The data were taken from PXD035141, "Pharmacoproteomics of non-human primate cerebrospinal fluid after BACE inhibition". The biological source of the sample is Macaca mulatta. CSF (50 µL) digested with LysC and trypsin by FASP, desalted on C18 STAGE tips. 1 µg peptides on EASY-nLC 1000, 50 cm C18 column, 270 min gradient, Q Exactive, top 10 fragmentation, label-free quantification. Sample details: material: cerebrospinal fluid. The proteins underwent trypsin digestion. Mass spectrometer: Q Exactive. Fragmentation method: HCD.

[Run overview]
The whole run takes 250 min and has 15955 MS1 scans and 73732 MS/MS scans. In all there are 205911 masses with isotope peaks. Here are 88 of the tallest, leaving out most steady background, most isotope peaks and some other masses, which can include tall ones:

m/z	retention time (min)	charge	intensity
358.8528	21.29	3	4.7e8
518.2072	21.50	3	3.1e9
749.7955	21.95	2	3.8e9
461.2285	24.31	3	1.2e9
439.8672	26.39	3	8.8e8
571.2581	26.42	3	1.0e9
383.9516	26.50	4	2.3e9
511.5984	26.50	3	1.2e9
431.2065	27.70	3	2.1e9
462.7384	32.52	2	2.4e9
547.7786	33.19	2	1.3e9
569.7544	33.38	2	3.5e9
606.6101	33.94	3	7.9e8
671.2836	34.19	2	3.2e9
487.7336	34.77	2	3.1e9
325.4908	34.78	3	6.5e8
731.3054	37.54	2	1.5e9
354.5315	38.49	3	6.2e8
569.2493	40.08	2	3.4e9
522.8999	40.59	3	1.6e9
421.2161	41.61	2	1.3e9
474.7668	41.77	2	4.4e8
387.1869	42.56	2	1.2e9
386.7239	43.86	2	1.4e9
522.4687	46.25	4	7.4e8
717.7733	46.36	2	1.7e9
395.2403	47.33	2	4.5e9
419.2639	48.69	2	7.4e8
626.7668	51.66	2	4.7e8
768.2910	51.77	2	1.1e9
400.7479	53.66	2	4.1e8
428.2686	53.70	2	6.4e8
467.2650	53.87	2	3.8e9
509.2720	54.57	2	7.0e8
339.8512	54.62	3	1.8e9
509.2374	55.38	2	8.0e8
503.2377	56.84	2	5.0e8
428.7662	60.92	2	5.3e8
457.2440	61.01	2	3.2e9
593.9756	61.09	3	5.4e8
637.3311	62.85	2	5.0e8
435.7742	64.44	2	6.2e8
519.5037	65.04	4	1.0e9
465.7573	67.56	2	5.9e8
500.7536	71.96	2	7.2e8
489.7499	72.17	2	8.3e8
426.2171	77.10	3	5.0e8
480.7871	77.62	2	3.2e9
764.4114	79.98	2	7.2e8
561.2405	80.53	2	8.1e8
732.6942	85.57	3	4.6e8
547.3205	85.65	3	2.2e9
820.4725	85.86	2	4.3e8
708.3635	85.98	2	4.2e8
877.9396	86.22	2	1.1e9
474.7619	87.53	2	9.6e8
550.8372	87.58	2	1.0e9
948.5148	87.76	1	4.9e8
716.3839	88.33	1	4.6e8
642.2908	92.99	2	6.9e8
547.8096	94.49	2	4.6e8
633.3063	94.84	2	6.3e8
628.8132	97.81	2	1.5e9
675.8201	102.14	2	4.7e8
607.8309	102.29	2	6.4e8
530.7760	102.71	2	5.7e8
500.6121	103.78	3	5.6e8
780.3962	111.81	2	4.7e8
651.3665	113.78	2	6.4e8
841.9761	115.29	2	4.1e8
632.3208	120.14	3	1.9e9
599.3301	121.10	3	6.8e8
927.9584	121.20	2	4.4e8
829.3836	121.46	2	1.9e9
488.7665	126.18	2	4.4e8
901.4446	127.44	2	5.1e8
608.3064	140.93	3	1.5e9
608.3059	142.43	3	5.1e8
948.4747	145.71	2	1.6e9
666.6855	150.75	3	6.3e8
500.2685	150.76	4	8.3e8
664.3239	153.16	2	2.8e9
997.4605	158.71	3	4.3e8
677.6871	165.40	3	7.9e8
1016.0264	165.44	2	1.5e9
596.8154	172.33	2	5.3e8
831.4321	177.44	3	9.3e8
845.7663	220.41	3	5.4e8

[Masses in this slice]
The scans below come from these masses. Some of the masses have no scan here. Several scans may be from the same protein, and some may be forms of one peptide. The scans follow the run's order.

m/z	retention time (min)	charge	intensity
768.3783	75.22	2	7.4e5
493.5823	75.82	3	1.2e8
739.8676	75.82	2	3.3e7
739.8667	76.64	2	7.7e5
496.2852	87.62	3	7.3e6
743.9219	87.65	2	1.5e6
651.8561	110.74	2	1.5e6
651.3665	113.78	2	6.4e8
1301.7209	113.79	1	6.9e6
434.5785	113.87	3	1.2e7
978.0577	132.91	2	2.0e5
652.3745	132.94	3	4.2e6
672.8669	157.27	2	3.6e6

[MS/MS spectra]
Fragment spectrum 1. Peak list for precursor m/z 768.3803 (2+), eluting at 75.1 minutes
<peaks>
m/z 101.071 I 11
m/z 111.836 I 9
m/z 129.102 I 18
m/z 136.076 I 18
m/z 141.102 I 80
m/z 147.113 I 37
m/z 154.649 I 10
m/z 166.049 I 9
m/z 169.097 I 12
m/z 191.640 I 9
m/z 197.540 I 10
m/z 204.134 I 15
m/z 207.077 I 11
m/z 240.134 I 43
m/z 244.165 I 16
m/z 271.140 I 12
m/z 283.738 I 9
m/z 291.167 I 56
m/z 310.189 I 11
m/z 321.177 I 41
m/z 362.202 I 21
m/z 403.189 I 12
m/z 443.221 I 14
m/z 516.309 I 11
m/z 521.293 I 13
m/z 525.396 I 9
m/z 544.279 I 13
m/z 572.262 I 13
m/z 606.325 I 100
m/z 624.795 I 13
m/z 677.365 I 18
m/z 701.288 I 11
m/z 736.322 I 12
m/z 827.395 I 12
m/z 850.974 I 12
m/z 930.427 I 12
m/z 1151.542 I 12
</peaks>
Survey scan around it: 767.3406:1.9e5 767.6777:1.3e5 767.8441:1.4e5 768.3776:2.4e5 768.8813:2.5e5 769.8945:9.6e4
Peptide call: K(cam)AADETWAPFASGK (moderate, 70%); or KAAD(cam)ETWAPFASGK (very weak, 5%)
The peaks do not settle the modification site.
Explained peaks under the best match:
* 129.10 = y1-H2O+
* 141.10 = int. AP-CO
* 147.11 = y1+
* 169.10 = int. AP
* 204.13 = y2+
* 240.13 = b2-NH3+
* 291.17 = y3+
* 310.19 = b3-H2O+
* 362.20 = y4+
* 443.22 = b4+
* 572.26 = b5+
* 606.33 = y6+
* 677.37 = y7+
* 930.43 = b8+

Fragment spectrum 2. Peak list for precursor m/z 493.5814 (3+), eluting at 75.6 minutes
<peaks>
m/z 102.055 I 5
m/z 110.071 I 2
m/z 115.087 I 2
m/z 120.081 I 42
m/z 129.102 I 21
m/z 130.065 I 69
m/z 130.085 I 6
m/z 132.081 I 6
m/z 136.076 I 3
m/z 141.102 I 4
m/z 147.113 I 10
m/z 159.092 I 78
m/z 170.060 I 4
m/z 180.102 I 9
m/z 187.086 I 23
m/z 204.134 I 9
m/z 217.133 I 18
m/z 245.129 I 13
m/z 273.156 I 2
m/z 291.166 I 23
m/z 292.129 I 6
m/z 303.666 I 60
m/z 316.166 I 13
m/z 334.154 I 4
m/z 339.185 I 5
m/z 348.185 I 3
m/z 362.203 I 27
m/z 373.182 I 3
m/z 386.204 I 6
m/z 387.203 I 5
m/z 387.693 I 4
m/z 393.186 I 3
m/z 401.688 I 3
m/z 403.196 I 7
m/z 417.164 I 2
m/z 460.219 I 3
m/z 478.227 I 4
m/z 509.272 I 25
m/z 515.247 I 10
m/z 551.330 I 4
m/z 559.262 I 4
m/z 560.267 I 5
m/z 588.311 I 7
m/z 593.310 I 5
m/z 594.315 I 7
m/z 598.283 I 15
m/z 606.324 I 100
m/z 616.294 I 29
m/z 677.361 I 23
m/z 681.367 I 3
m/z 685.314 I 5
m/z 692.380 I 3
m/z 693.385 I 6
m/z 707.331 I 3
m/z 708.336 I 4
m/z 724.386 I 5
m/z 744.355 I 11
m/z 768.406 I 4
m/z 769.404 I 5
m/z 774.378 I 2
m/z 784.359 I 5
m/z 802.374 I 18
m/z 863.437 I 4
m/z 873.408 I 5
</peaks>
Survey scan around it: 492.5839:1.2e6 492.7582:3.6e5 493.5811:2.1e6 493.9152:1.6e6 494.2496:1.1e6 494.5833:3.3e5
Peptide call: KAADETWAPFASGK (very strong, 99%)
Explained peaks:
* 102.06 = imm(E)
* 120.08 = imm(F)
* 129.10 = y1-H2O+
* 130.09 = y1-NH3+
* 147.11 = y1+
* 159.09 = imm(W)
* 204.13 = y2+
* 217.13 = int. PF-CO
* 245.13 = int. PF
* 273.16 = y3-H2O+
* 291.17 = y3+
* 303.67 = y6++
* 316.17 = int. APF
* 339.19 = y7++
* 362.20 = y4+
* 386.20 = b4+
* 387.20 = int. APFA
* 401.69 = b7++
* 403.20 = int. PFAS
* 417.16 = int. ADET
* 460.22 = int. PFASG
* 509.27 = y5+
* 515.25 = b5+
* 588.31 = y6-H2O+
* 598.28 = b6-H2O+
* 606.32 = y6+
* 616.29 = b6+
* 677.36 = y7+
* 774.38 = a7+
* 784.36 = b7-H2O+
* 802.37 = b7+
* 863.44 = y8+
* 873.41 = b8+

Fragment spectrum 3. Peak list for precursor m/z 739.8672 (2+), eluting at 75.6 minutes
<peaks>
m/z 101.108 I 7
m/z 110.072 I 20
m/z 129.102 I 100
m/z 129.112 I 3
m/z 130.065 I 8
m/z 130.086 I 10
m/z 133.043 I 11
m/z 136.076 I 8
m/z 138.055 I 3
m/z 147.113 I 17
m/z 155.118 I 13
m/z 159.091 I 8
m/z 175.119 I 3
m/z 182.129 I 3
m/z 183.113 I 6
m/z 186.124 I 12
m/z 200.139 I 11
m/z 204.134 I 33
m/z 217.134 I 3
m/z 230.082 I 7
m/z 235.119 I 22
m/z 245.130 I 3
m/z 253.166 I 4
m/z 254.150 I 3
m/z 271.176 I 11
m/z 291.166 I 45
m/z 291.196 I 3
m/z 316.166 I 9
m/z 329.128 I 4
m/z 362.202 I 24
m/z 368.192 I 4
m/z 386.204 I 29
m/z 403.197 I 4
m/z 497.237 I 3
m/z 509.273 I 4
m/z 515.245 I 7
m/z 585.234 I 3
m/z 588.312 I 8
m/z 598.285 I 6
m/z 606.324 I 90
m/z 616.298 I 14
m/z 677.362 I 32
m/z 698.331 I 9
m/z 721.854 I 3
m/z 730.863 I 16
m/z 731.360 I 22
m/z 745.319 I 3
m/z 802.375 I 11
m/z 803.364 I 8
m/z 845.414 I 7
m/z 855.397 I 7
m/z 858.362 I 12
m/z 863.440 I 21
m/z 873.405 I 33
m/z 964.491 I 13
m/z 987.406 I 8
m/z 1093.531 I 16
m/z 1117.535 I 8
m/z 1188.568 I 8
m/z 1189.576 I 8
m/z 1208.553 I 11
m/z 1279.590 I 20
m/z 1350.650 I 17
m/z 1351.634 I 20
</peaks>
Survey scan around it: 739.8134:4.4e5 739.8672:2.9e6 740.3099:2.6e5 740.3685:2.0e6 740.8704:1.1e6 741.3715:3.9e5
Same neutral mass as scan 2, in a different charge state and at about the same time. Recurring here: that scan's y1+, y2+, y3+, y4+, y5+, y6+, y7+ and y8+.
Peptide call: KAADETWAPFASGK (very strong, 99%)
Explained peaks:
* 101.11 = a1+
* 129.10 = y1-H2O+
* 130.09 = y1-NH3+
* 147.11 = y1+
* 159.09 = imm(W)
* 182.13 = b2-H2O+
* 183.11 = b2-NH3+
* 186.12 = y2-H2O+
* 200.14 = b2+
* 204.13 = y2+
* 217.13 = int. PF-CO
* 245.13 = int. PF
* 253.17 = b3-H2O+
* 254.15 = b3-NH3+
* 271.18 = b3+
* 291.17 = y3+
* 316.17 = int. APF
* 362.20 = y4+
* 368.19 = b4-H2O+
* 386.20 = b4+
* 403.20 = int. PFAS
* 497.24 = b5-H2O+
* 509.27 = y5+
* 515.25 = b5+
* 588.31 = y6-H2O+
* 598.29 = b6-H2O+
* 606.32 = y6+
* 616.30 = b6+
* 677.36 = y7+
* 730.86 = prec-H2O++
* 731.36 = prec-NH3++
* 802.38 = b7+
* 845.41 = a8+
* 855.40 = b8-H2O+
* 863.44 = y8+
* 873.41 = b8+
* 964.49 = y9+
* 1093.53 = y10+
* 1117.54 = b10+
* 1188.57 = b11+
* 1189.58 = b11+ M+1
* 1208.55 = y11+
* 1279.59 = y12+
* 1350.65 = y13+

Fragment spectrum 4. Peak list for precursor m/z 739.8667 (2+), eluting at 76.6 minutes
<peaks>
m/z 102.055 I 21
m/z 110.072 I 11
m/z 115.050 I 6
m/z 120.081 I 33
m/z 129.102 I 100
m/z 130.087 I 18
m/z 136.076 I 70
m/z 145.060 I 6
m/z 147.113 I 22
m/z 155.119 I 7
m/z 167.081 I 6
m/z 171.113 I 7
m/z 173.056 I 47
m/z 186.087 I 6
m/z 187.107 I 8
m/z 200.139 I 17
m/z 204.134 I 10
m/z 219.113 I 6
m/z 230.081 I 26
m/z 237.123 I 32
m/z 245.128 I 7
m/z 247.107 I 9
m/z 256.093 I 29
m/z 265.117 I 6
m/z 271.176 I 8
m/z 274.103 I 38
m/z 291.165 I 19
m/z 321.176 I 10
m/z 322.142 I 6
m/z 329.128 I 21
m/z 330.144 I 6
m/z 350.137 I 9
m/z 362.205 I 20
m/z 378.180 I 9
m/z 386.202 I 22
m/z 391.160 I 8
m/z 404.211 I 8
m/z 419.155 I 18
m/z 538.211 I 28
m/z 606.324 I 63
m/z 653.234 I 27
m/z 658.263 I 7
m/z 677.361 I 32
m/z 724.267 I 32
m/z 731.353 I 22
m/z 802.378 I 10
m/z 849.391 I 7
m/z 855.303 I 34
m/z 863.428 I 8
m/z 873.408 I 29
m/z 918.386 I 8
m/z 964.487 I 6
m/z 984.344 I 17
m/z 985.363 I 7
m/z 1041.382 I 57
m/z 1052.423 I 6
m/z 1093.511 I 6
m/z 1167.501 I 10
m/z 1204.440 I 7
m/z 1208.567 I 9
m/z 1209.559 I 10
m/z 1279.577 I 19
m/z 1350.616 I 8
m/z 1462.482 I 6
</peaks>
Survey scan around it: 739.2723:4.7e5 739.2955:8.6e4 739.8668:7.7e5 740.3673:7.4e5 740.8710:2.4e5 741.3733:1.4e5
The same precursor as scan 3. Shared peaks include scan 3's y3+, y4+, y6+, y7+, y8+, y9+, y11+ and y12+.
Peptide call: KAADETWAPFASGK (very strong, 99%)
Explained peaks:
* 102.06 = imm(E)
* 120.08 = imm(F)
* 129.10 = y1-H2O+
* 130.09 = y1-NH3+
* 147.11 = y1+
* 187.11 = y2-NH3+
* 200.14 = b2+
* 204.13 = y2+
* 271.18 = b3+
* 291.17 = y3+
* 362.21 = y4+
* 386.20 = b4+
* 606.32 = y6+
* 677.36 = y7+
* 731.35 = prec-NH3++
* 802.38 = b7+
* 863.43 = y8+
* 873.41 = b8+
* 964.49 = y9+
* 1208.57 = y11+
* 1279.58 = y12+
* 1350.62 = y13+

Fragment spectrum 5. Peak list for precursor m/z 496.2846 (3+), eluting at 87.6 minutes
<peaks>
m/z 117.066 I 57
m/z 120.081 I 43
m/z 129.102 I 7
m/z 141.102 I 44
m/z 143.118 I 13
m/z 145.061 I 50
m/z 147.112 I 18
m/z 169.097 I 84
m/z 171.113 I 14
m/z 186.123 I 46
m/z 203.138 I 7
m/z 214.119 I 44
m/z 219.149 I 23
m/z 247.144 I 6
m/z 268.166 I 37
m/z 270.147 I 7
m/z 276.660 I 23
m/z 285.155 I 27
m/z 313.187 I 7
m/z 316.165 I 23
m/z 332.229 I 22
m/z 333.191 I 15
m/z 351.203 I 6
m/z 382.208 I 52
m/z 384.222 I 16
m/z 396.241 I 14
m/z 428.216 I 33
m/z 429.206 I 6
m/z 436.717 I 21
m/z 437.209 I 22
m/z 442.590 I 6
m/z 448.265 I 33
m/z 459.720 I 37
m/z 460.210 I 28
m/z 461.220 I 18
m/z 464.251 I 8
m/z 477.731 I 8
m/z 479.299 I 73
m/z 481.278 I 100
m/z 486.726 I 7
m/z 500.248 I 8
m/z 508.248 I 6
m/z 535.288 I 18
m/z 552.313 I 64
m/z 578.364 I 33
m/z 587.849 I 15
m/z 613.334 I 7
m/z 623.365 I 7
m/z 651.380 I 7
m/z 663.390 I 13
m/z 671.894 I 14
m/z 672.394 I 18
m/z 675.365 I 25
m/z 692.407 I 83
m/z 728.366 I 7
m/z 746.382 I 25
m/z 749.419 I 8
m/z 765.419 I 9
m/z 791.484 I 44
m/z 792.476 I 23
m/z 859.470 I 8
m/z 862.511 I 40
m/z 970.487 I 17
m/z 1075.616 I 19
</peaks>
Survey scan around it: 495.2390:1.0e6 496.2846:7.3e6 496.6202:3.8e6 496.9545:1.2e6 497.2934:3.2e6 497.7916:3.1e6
Peptide call: GSPAVNVAVNVFK(cam)K (strong, 85%)
Explained peaks:
* 117.07 = a2+
* 120.08 = imm(F)
* 129.10 = y1-H2O+
* 145.06 = b2+
* 147.11 = y1+
* 214.12 = a3+
* 268.17 = int. PAV
* 285.16 = int. AVN
* 313.19 = int. VNV
* 332.23 = y2+
* 382.21 = int. PAVN
* 384.22 = int. AVNV
* 396.24 = y6++
* 448.27 = y12+++
* 479.30 = y3+
* 481.28 = int. PAVNV
* 508.25 = b6-H2O+
* 552.31 = int. PAVNVA
* 578.36 = y4+
* 587.85 = y10++
* 623.37 = y11++
* 671.89 = y12++
* 672.39 = y12++ M+1
* 692.41 = y5+
* 791.48 = y6+
* 862.51 = y7+
* 1075.62 = y9+

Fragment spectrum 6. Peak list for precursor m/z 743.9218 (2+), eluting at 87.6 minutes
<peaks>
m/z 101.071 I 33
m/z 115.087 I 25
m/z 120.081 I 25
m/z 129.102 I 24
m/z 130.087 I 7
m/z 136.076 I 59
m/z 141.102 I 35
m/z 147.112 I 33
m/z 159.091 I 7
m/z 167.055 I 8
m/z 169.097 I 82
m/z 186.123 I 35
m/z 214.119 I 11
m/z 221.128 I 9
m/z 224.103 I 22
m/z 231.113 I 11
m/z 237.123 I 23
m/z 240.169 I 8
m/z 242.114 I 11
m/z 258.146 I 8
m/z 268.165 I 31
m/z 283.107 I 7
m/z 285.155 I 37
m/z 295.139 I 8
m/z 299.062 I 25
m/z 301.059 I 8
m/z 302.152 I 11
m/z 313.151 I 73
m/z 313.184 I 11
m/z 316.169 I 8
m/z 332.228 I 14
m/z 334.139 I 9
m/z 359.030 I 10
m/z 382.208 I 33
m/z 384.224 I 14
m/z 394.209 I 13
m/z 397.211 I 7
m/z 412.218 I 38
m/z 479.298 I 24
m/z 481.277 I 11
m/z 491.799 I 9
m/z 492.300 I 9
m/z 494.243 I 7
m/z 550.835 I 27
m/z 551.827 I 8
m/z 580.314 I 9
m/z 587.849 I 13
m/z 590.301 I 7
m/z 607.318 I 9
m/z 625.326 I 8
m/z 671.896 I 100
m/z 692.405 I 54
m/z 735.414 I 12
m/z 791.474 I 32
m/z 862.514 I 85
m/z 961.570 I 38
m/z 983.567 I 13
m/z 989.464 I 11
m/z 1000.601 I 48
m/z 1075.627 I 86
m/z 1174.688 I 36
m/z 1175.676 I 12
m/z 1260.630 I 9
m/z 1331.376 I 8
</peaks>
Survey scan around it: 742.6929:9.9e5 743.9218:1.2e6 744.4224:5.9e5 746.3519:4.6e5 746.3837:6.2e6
The same neutral mass as scan 5, at another charge and at about the same time. Recurring here: scan 5's y2+, y3+, y5+, y6+, y7+, y9+, y10++ and y12++.
Peptide call: GSPAVNVAVNVFK(cam)K (strong, 90%)
Explained peaks:
* 120.08 = imm(F)
* 129.10 = y1-H2O+
* 130.09 = y1-NH3+
* 141.10 = int. PA-CO
* 147.11 = y1+
* 169.10 = int. PA
* 214.12 = a3+
* 224.10 = b3-H2O+
* 242.11 = b3+
* 268.17 = int. PAV
* 285.16 = a4+
* 295.14 = b4-H2O+
* 313.15 = b4+
* 313.18 = int. VNV
* 332.23 = y2+
* 382.21 = int. PAVN
* 384.22 = a5+
* 394.21 = b5-H2O+
* 412.22 = b5+
* 479.30 = y3+
* 481.28 = int. PAVNV
* 587.85 = y10++
* 607.32 = b7-H2O+
* 625.33 = b7+
* 671.90 = y12++
* 692.41 = y5+
* 735.41 = prec-NH3++
* 791.47 = y6+
* 862.51 = y7+
* 961.57 = y8+
* 1075.63 = y9+
* 1174.69 = y10+

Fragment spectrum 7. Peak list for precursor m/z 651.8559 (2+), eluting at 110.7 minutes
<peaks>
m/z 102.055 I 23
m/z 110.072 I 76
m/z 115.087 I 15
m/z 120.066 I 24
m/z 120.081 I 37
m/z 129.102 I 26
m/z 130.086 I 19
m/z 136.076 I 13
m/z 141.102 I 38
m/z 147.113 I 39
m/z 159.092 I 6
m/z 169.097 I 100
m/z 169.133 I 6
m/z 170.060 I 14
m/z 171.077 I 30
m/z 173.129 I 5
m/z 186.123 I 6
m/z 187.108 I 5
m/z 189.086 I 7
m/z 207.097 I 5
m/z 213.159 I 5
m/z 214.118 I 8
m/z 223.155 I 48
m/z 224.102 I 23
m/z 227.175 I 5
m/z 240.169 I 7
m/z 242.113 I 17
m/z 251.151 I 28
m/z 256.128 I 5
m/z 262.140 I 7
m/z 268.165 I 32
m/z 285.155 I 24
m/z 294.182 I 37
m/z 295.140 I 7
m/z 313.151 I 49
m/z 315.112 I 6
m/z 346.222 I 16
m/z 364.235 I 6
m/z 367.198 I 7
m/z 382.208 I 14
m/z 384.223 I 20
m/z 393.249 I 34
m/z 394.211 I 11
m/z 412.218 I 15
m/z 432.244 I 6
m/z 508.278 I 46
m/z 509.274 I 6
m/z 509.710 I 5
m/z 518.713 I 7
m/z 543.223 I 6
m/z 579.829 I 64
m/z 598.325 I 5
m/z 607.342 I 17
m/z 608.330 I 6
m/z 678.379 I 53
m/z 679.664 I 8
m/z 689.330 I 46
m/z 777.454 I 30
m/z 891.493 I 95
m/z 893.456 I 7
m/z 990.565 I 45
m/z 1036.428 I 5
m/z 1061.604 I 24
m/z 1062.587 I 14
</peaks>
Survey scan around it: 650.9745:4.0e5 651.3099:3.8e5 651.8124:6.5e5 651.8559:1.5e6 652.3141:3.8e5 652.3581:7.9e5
Relative to scan 6, this peptide measures about 184.13 Da lighter. Shared peaks include scan 6's b3+, b4+, b5+ and y1+. Moved by the same mass: scan 6's y5+ to 508.28 (y4+ here), y6+ to 607.34 (y5+ here), y7+ to 678.38 (y6+ here), y8+ to 777.45 (y7+ here), y9+ to 891.49 (y8+ here).
Peptide call: GSPAVNVAVN(deam)VFK (very strong, 99%)
Explained peaks:
* 120.08 = imm(F)
* 129.10 = y1-H2O+
* 130.09 = y1-NH3+
* 141.10 = int. PA-CO
* 147.11 = y1+
* 169.10 = int. PA
* 214.12 = a3+
* 224.10 = b3-H2O+
* 242.11 = b3+
* 256.13 = int. SPA
* 268.17 = int. PAV
* 285.16 = a4+
* 294.18 = y2+
* 295.14 = b4-H2O+
* 313.15 = b4+
* 382.21 = int. PAVN
* 384.22 = a5+
* 393.25 = y3+
* 394.21 = b5-H2O+
* 412.22 = b5+
* 508.28 = y4+
* 579.83 = y11++
* 607.34 = y5+
* 678.38 = y6+
* 777.45 = y7+
* 891.49 = y8+
* 990.57 = y9+
* 1061.60 = y10+

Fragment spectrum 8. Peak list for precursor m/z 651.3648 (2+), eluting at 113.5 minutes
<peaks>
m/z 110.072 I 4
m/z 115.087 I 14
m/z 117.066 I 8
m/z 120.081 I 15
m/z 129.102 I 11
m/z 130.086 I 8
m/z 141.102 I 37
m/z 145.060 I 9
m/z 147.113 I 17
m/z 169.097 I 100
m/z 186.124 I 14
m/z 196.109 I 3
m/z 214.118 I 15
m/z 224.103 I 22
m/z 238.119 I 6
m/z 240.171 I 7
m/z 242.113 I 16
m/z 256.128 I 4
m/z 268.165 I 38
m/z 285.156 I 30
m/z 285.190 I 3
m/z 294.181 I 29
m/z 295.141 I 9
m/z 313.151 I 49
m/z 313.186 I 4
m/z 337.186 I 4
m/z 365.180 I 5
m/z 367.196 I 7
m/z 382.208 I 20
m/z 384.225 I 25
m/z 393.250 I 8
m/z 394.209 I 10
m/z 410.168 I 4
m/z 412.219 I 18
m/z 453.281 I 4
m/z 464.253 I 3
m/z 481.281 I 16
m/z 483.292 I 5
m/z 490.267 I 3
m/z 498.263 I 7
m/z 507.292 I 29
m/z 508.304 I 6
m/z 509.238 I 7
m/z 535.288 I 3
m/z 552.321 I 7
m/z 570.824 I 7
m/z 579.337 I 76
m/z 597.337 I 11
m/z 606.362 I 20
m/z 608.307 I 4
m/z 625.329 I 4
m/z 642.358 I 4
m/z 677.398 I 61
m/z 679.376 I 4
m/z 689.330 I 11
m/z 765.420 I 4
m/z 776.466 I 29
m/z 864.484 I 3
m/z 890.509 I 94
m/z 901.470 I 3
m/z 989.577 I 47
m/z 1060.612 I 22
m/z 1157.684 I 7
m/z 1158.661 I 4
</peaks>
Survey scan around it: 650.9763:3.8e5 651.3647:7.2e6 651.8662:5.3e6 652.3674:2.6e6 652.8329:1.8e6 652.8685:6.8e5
Relative to scan 7, the neutral mass is about 0.98 Da lighter. The peaks in common include that scan's b3+, b4+, b5+, y1+, y2+ and y3+. Moved by the same mass: scan 7's y4+ to 507.29, y5+ to 606.36, y6+ to 677.40, y7+ to 776.47, y8+ to 890.51.
Peptide call: GSPAVNVAVNVFK (very strong, 99%)
Explained peaks:
* 117.07 = a2+
* 120.08 = imm(F)
* 129.10 = y1-H2O+
* 130.09 = y1-NH3+
* 141.10 = int. PA-CO
* 145.06 = b2+
* 147.11 = y1+
* 169.10 = int. PA
* 214.12 = a3+
* 224.10 = b3-H2O+
* 238.12 = int. SPA-H2O
* 242.11 = b3+
* 256.13 = int. SPA
* 268.17 = int. PAV
* 285.16 = a4+
* 294.18 = y2+
* 295.14 = b4-H2O+
* 313.15 = b4+
* 313.19 = int. VNV
* 382.21 = int. PAVN
* 384.23 = a5+
* 393.25 = y3+
* 394.21 = b5-H2O+
* 412.22 = b5+
* 490.27 = y4-NH3+
* 507.29 = y4+
* 509.24 = b6-NH3+
* 570.82 = y11-NH3++
* 579.34 = y11++
* 597.34 = a7+
* 606.36 = y5+
* 608.31 = b7-NH3+
* 625.33 = b7+
* 642.36 = prec-H2O++
* 677.40 = y6+
* 776.47 = y7+
* 890.51 = y8+
* 989.58 = y9+
* 1060.61 = y10+

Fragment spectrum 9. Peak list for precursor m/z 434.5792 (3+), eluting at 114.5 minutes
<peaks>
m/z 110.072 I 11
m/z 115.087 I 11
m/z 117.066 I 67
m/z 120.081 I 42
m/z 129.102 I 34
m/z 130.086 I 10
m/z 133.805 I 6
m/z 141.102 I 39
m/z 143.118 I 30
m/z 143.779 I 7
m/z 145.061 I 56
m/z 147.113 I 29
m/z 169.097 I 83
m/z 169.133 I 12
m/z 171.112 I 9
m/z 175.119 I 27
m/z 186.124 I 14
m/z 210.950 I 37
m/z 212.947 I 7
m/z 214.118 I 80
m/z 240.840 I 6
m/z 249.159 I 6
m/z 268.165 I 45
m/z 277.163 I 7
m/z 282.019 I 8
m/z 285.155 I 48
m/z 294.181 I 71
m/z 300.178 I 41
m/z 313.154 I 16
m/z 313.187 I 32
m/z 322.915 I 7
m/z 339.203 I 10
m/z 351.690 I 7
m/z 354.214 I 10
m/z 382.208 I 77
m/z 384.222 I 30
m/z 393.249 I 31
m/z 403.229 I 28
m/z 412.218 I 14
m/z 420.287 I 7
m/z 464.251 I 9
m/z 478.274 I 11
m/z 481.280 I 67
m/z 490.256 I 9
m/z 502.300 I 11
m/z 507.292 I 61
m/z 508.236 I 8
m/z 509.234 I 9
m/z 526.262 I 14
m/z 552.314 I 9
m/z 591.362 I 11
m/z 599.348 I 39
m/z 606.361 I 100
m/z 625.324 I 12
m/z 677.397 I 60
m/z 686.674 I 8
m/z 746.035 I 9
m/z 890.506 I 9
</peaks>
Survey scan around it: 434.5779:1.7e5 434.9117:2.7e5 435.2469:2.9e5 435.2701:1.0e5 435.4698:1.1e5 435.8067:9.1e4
Same neutral mass as scan 8, at another charge. The peaks in common include that scan's b7+, y1+, y2+, y3+, y4+, y5+, y6+ and y8+.
Peptide call: GSPAVNVAVNVFK (very strong, 99%)
Explained peaks:
* 117.07 = a2+
* 120.08 = imm(F)
* 129.10 = y1-H2O+
* 130.09 = y1-NH3+
* 141.10 = int. PA-CO
* 143.12 = int. AV-CO
* 145.06 = b2+
* 147.11 = y1+
* 169.10 = int. PA
* 171.11 = int. AV
* 214.12 = a3+
* 268.17 = int. PAV
* 285.16 = a4+
* 294.18 = y2+
* 313.15 = b4+
* 313.19 = int. VNV
* 339.20 = y6++
* 382.21 = int. PAVN
* 384.22 = a5+
* 393.25 = y3+
* 412.22 = b5+
* 481.28 = int. PAVNV
* 507.29 = y4+
* 509.23 = b6-NH3+
* 526.26 = b6+
* 552.31 = int. PAVNVA
* 606.36 = y5+
* 625.32 = b7+
* 677.40 = y6+
* 890.51 = y8+

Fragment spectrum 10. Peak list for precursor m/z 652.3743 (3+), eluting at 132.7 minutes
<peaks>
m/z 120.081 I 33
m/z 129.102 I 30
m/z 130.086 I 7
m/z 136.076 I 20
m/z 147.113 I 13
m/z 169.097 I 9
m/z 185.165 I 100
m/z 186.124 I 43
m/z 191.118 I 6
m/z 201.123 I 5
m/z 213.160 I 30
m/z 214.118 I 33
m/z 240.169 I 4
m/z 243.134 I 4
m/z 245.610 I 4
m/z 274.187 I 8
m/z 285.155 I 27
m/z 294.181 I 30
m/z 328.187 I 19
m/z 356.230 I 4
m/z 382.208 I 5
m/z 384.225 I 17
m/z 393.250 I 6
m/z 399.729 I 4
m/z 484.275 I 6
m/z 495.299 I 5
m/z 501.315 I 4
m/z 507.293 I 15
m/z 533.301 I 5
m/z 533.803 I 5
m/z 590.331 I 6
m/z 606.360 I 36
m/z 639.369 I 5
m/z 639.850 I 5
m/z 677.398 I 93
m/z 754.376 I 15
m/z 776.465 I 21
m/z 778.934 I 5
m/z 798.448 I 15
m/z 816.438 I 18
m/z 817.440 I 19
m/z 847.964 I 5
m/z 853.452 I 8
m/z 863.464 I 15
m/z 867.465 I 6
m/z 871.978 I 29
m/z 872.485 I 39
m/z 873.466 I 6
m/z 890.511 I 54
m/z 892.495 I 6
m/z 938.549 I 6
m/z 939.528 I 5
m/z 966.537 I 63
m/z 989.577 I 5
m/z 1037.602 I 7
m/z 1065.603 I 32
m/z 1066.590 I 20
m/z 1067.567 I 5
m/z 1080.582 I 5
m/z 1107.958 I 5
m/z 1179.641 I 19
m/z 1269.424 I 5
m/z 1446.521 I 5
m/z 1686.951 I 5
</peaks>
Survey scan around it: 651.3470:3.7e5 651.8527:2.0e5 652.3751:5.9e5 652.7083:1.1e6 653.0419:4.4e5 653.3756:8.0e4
Compared with scan 9, the neutral mass is about 653.39 Da heavier. Shared peaks include that scan's y1+, y2+, y3+, y4+, y5+, y6+ and y8+. Moved by the same mass: scan 9's b2+ to 798.45 (b8+ here), b4+ to 966.54 (b10+ here), b5+ to 1065.60 (b11+ here), b6+ to 1179.64 (b12+ here).
Peptide call: VLDAVRGSPAVNVAVNVFK (very strong, 99%)
Explained peaks:
* 120.08 = imm(F)
* 129.10 = y1-H2O+
* 130.09 = y1-NH3+
* 147.11 = y1+
* 169.10 = int. PA
* 185.17 = a2+
* 186.12 = int. VN-CO
* 213.16 = b2+
* 214.12 = int. VN
* 285.16 = int. AVN
* 294.18 = y2+
* 328.19 = b3+
* 382.21 = int. PAVN
* 384.23 = int. AVNV
* 393.25 = y3+
* 399.73 = b8++
* 495.30 = y9++
* 507.29 = y4+
* 533.30 = b11++
* 533.80 = b11++ M+1
* 590.33 = b12++
* 606.36 = y5+
* 677.40 = y6+
* 776.47 = y7+
* 798.45 = b8+
* 863.46 = y17-NH3++
* 871.98 = y17++
* 872.49 = y17++ M+1
* 890.51 = y8+
* 966.54 = b10+
* 989.58 = y9+
* 1065.60 = b11+
* 1179.64 = b12+

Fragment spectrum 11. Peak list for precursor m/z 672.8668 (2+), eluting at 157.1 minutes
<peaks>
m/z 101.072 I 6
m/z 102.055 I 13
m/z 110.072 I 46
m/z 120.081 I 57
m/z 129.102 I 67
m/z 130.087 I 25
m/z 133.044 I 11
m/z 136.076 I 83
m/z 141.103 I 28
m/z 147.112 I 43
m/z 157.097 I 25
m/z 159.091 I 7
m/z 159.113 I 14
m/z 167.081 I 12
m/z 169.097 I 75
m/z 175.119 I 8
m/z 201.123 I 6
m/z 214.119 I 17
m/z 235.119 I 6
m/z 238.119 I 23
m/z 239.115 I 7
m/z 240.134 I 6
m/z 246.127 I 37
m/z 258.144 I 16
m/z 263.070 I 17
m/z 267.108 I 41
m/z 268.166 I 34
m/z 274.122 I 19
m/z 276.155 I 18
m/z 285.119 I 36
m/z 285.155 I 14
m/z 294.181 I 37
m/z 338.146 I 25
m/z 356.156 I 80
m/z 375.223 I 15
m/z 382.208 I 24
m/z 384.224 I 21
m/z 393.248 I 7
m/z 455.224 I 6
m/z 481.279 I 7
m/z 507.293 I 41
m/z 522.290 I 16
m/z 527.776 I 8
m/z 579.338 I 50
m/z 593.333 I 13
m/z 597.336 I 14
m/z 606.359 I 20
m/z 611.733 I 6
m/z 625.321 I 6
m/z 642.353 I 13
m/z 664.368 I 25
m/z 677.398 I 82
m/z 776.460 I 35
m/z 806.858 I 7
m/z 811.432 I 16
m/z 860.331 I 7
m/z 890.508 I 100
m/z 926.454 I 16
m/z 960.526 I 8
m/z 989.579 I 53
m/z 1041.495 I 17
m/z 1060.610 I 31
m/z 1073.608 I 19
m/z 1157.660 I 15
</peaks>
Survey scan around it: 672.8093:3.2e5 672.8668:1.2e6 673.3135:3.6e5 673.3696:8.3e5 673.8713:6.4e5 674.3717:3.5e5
Against scan 9, this peptide measures about 43.00 Da heavier. Shared peaks include scan 9's y1+, y2+, y3+, y4+, y5+, y6+ and y8+. Shifted by that mass: that scan's b4+ to 356.16, b5+ to 455.22.
Peptide call: (carb)-GSPAVNVAVNVFK (strong, 85%)
Explained peaks:
* 120.08 = imm(F)
* 129.10 = y1-H2O+
* 130.09 = y1-NH3+
* 141.10 = int. PA-CO
* 147.11 = y1+
* 169.10 = int. PA
* 214.12 = int. VN
* 267.11 = b3-H2O+
* 268.17 = int. PAV
* 285.12 = b3+
* 285.16 = int. AVN
* 294.18 = y2+
* 338.15 = b4-H2O+
* 356.16 = b4+
* 382.21 = int. PAVN
* 384.22 = int. AVNV
* 393.25 = y3+
* 455.22 = b5+
* 481.28 = int. PAVNV
* 507.29 = y4+
* 522.29 = y10-NH3++
* 579.34 = y11++
* 606.36 = y5+
* 677.40 = y6+
* 776.46 = y7+
* 890.51 = y8+
* 989.58 = y9+
* 1060.61 = y10+
* 1157.66 = y11+

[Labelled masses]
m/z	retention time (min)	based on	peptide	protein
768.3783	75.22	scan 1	K(cam)AADETWAPFASGK (uncertain)	TTR, if the peptide is right
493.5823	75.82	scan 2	KAADETWAPFASGK	TTR
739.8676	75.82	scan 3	KAADETWAPFASGK	TTR
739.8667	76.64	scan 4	KAADETWAPFASGK	TTR
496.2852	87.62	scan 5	GSPAVNVAVNVFK(cam)K	TTR
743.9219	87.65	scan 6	GSPAVNVAVNVFK(cam)K	TTR
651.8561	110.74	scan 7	GSPAVNVAVN(deam)VFK	TTR
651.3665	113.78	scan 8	GSPAVNVAVNVFK	TTR
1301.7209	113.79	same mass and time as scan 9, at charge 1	GSPAVNVAVNVFK	TTR
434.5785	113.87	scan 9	GSPAVNVAVNVFK	TTR
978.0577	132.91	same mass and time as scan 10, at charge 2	VLDAVRGSPAVNVAVNVFK	TTR
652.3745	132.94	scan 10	VLDAVRGSPAVNVAVNVFK	TTR
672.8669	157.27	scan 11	(carb)-GSPAVNVAVNVFK	TTR

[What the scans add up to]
- Scans 2, 3, 4, 5, 6, 7, 8, 9, 10 and 11: 4 peptides of Transthyretin (TTR, A0A5F8AU90). These scans cover residues 38-70 of its 149 residues. Scan 1 may belong here too.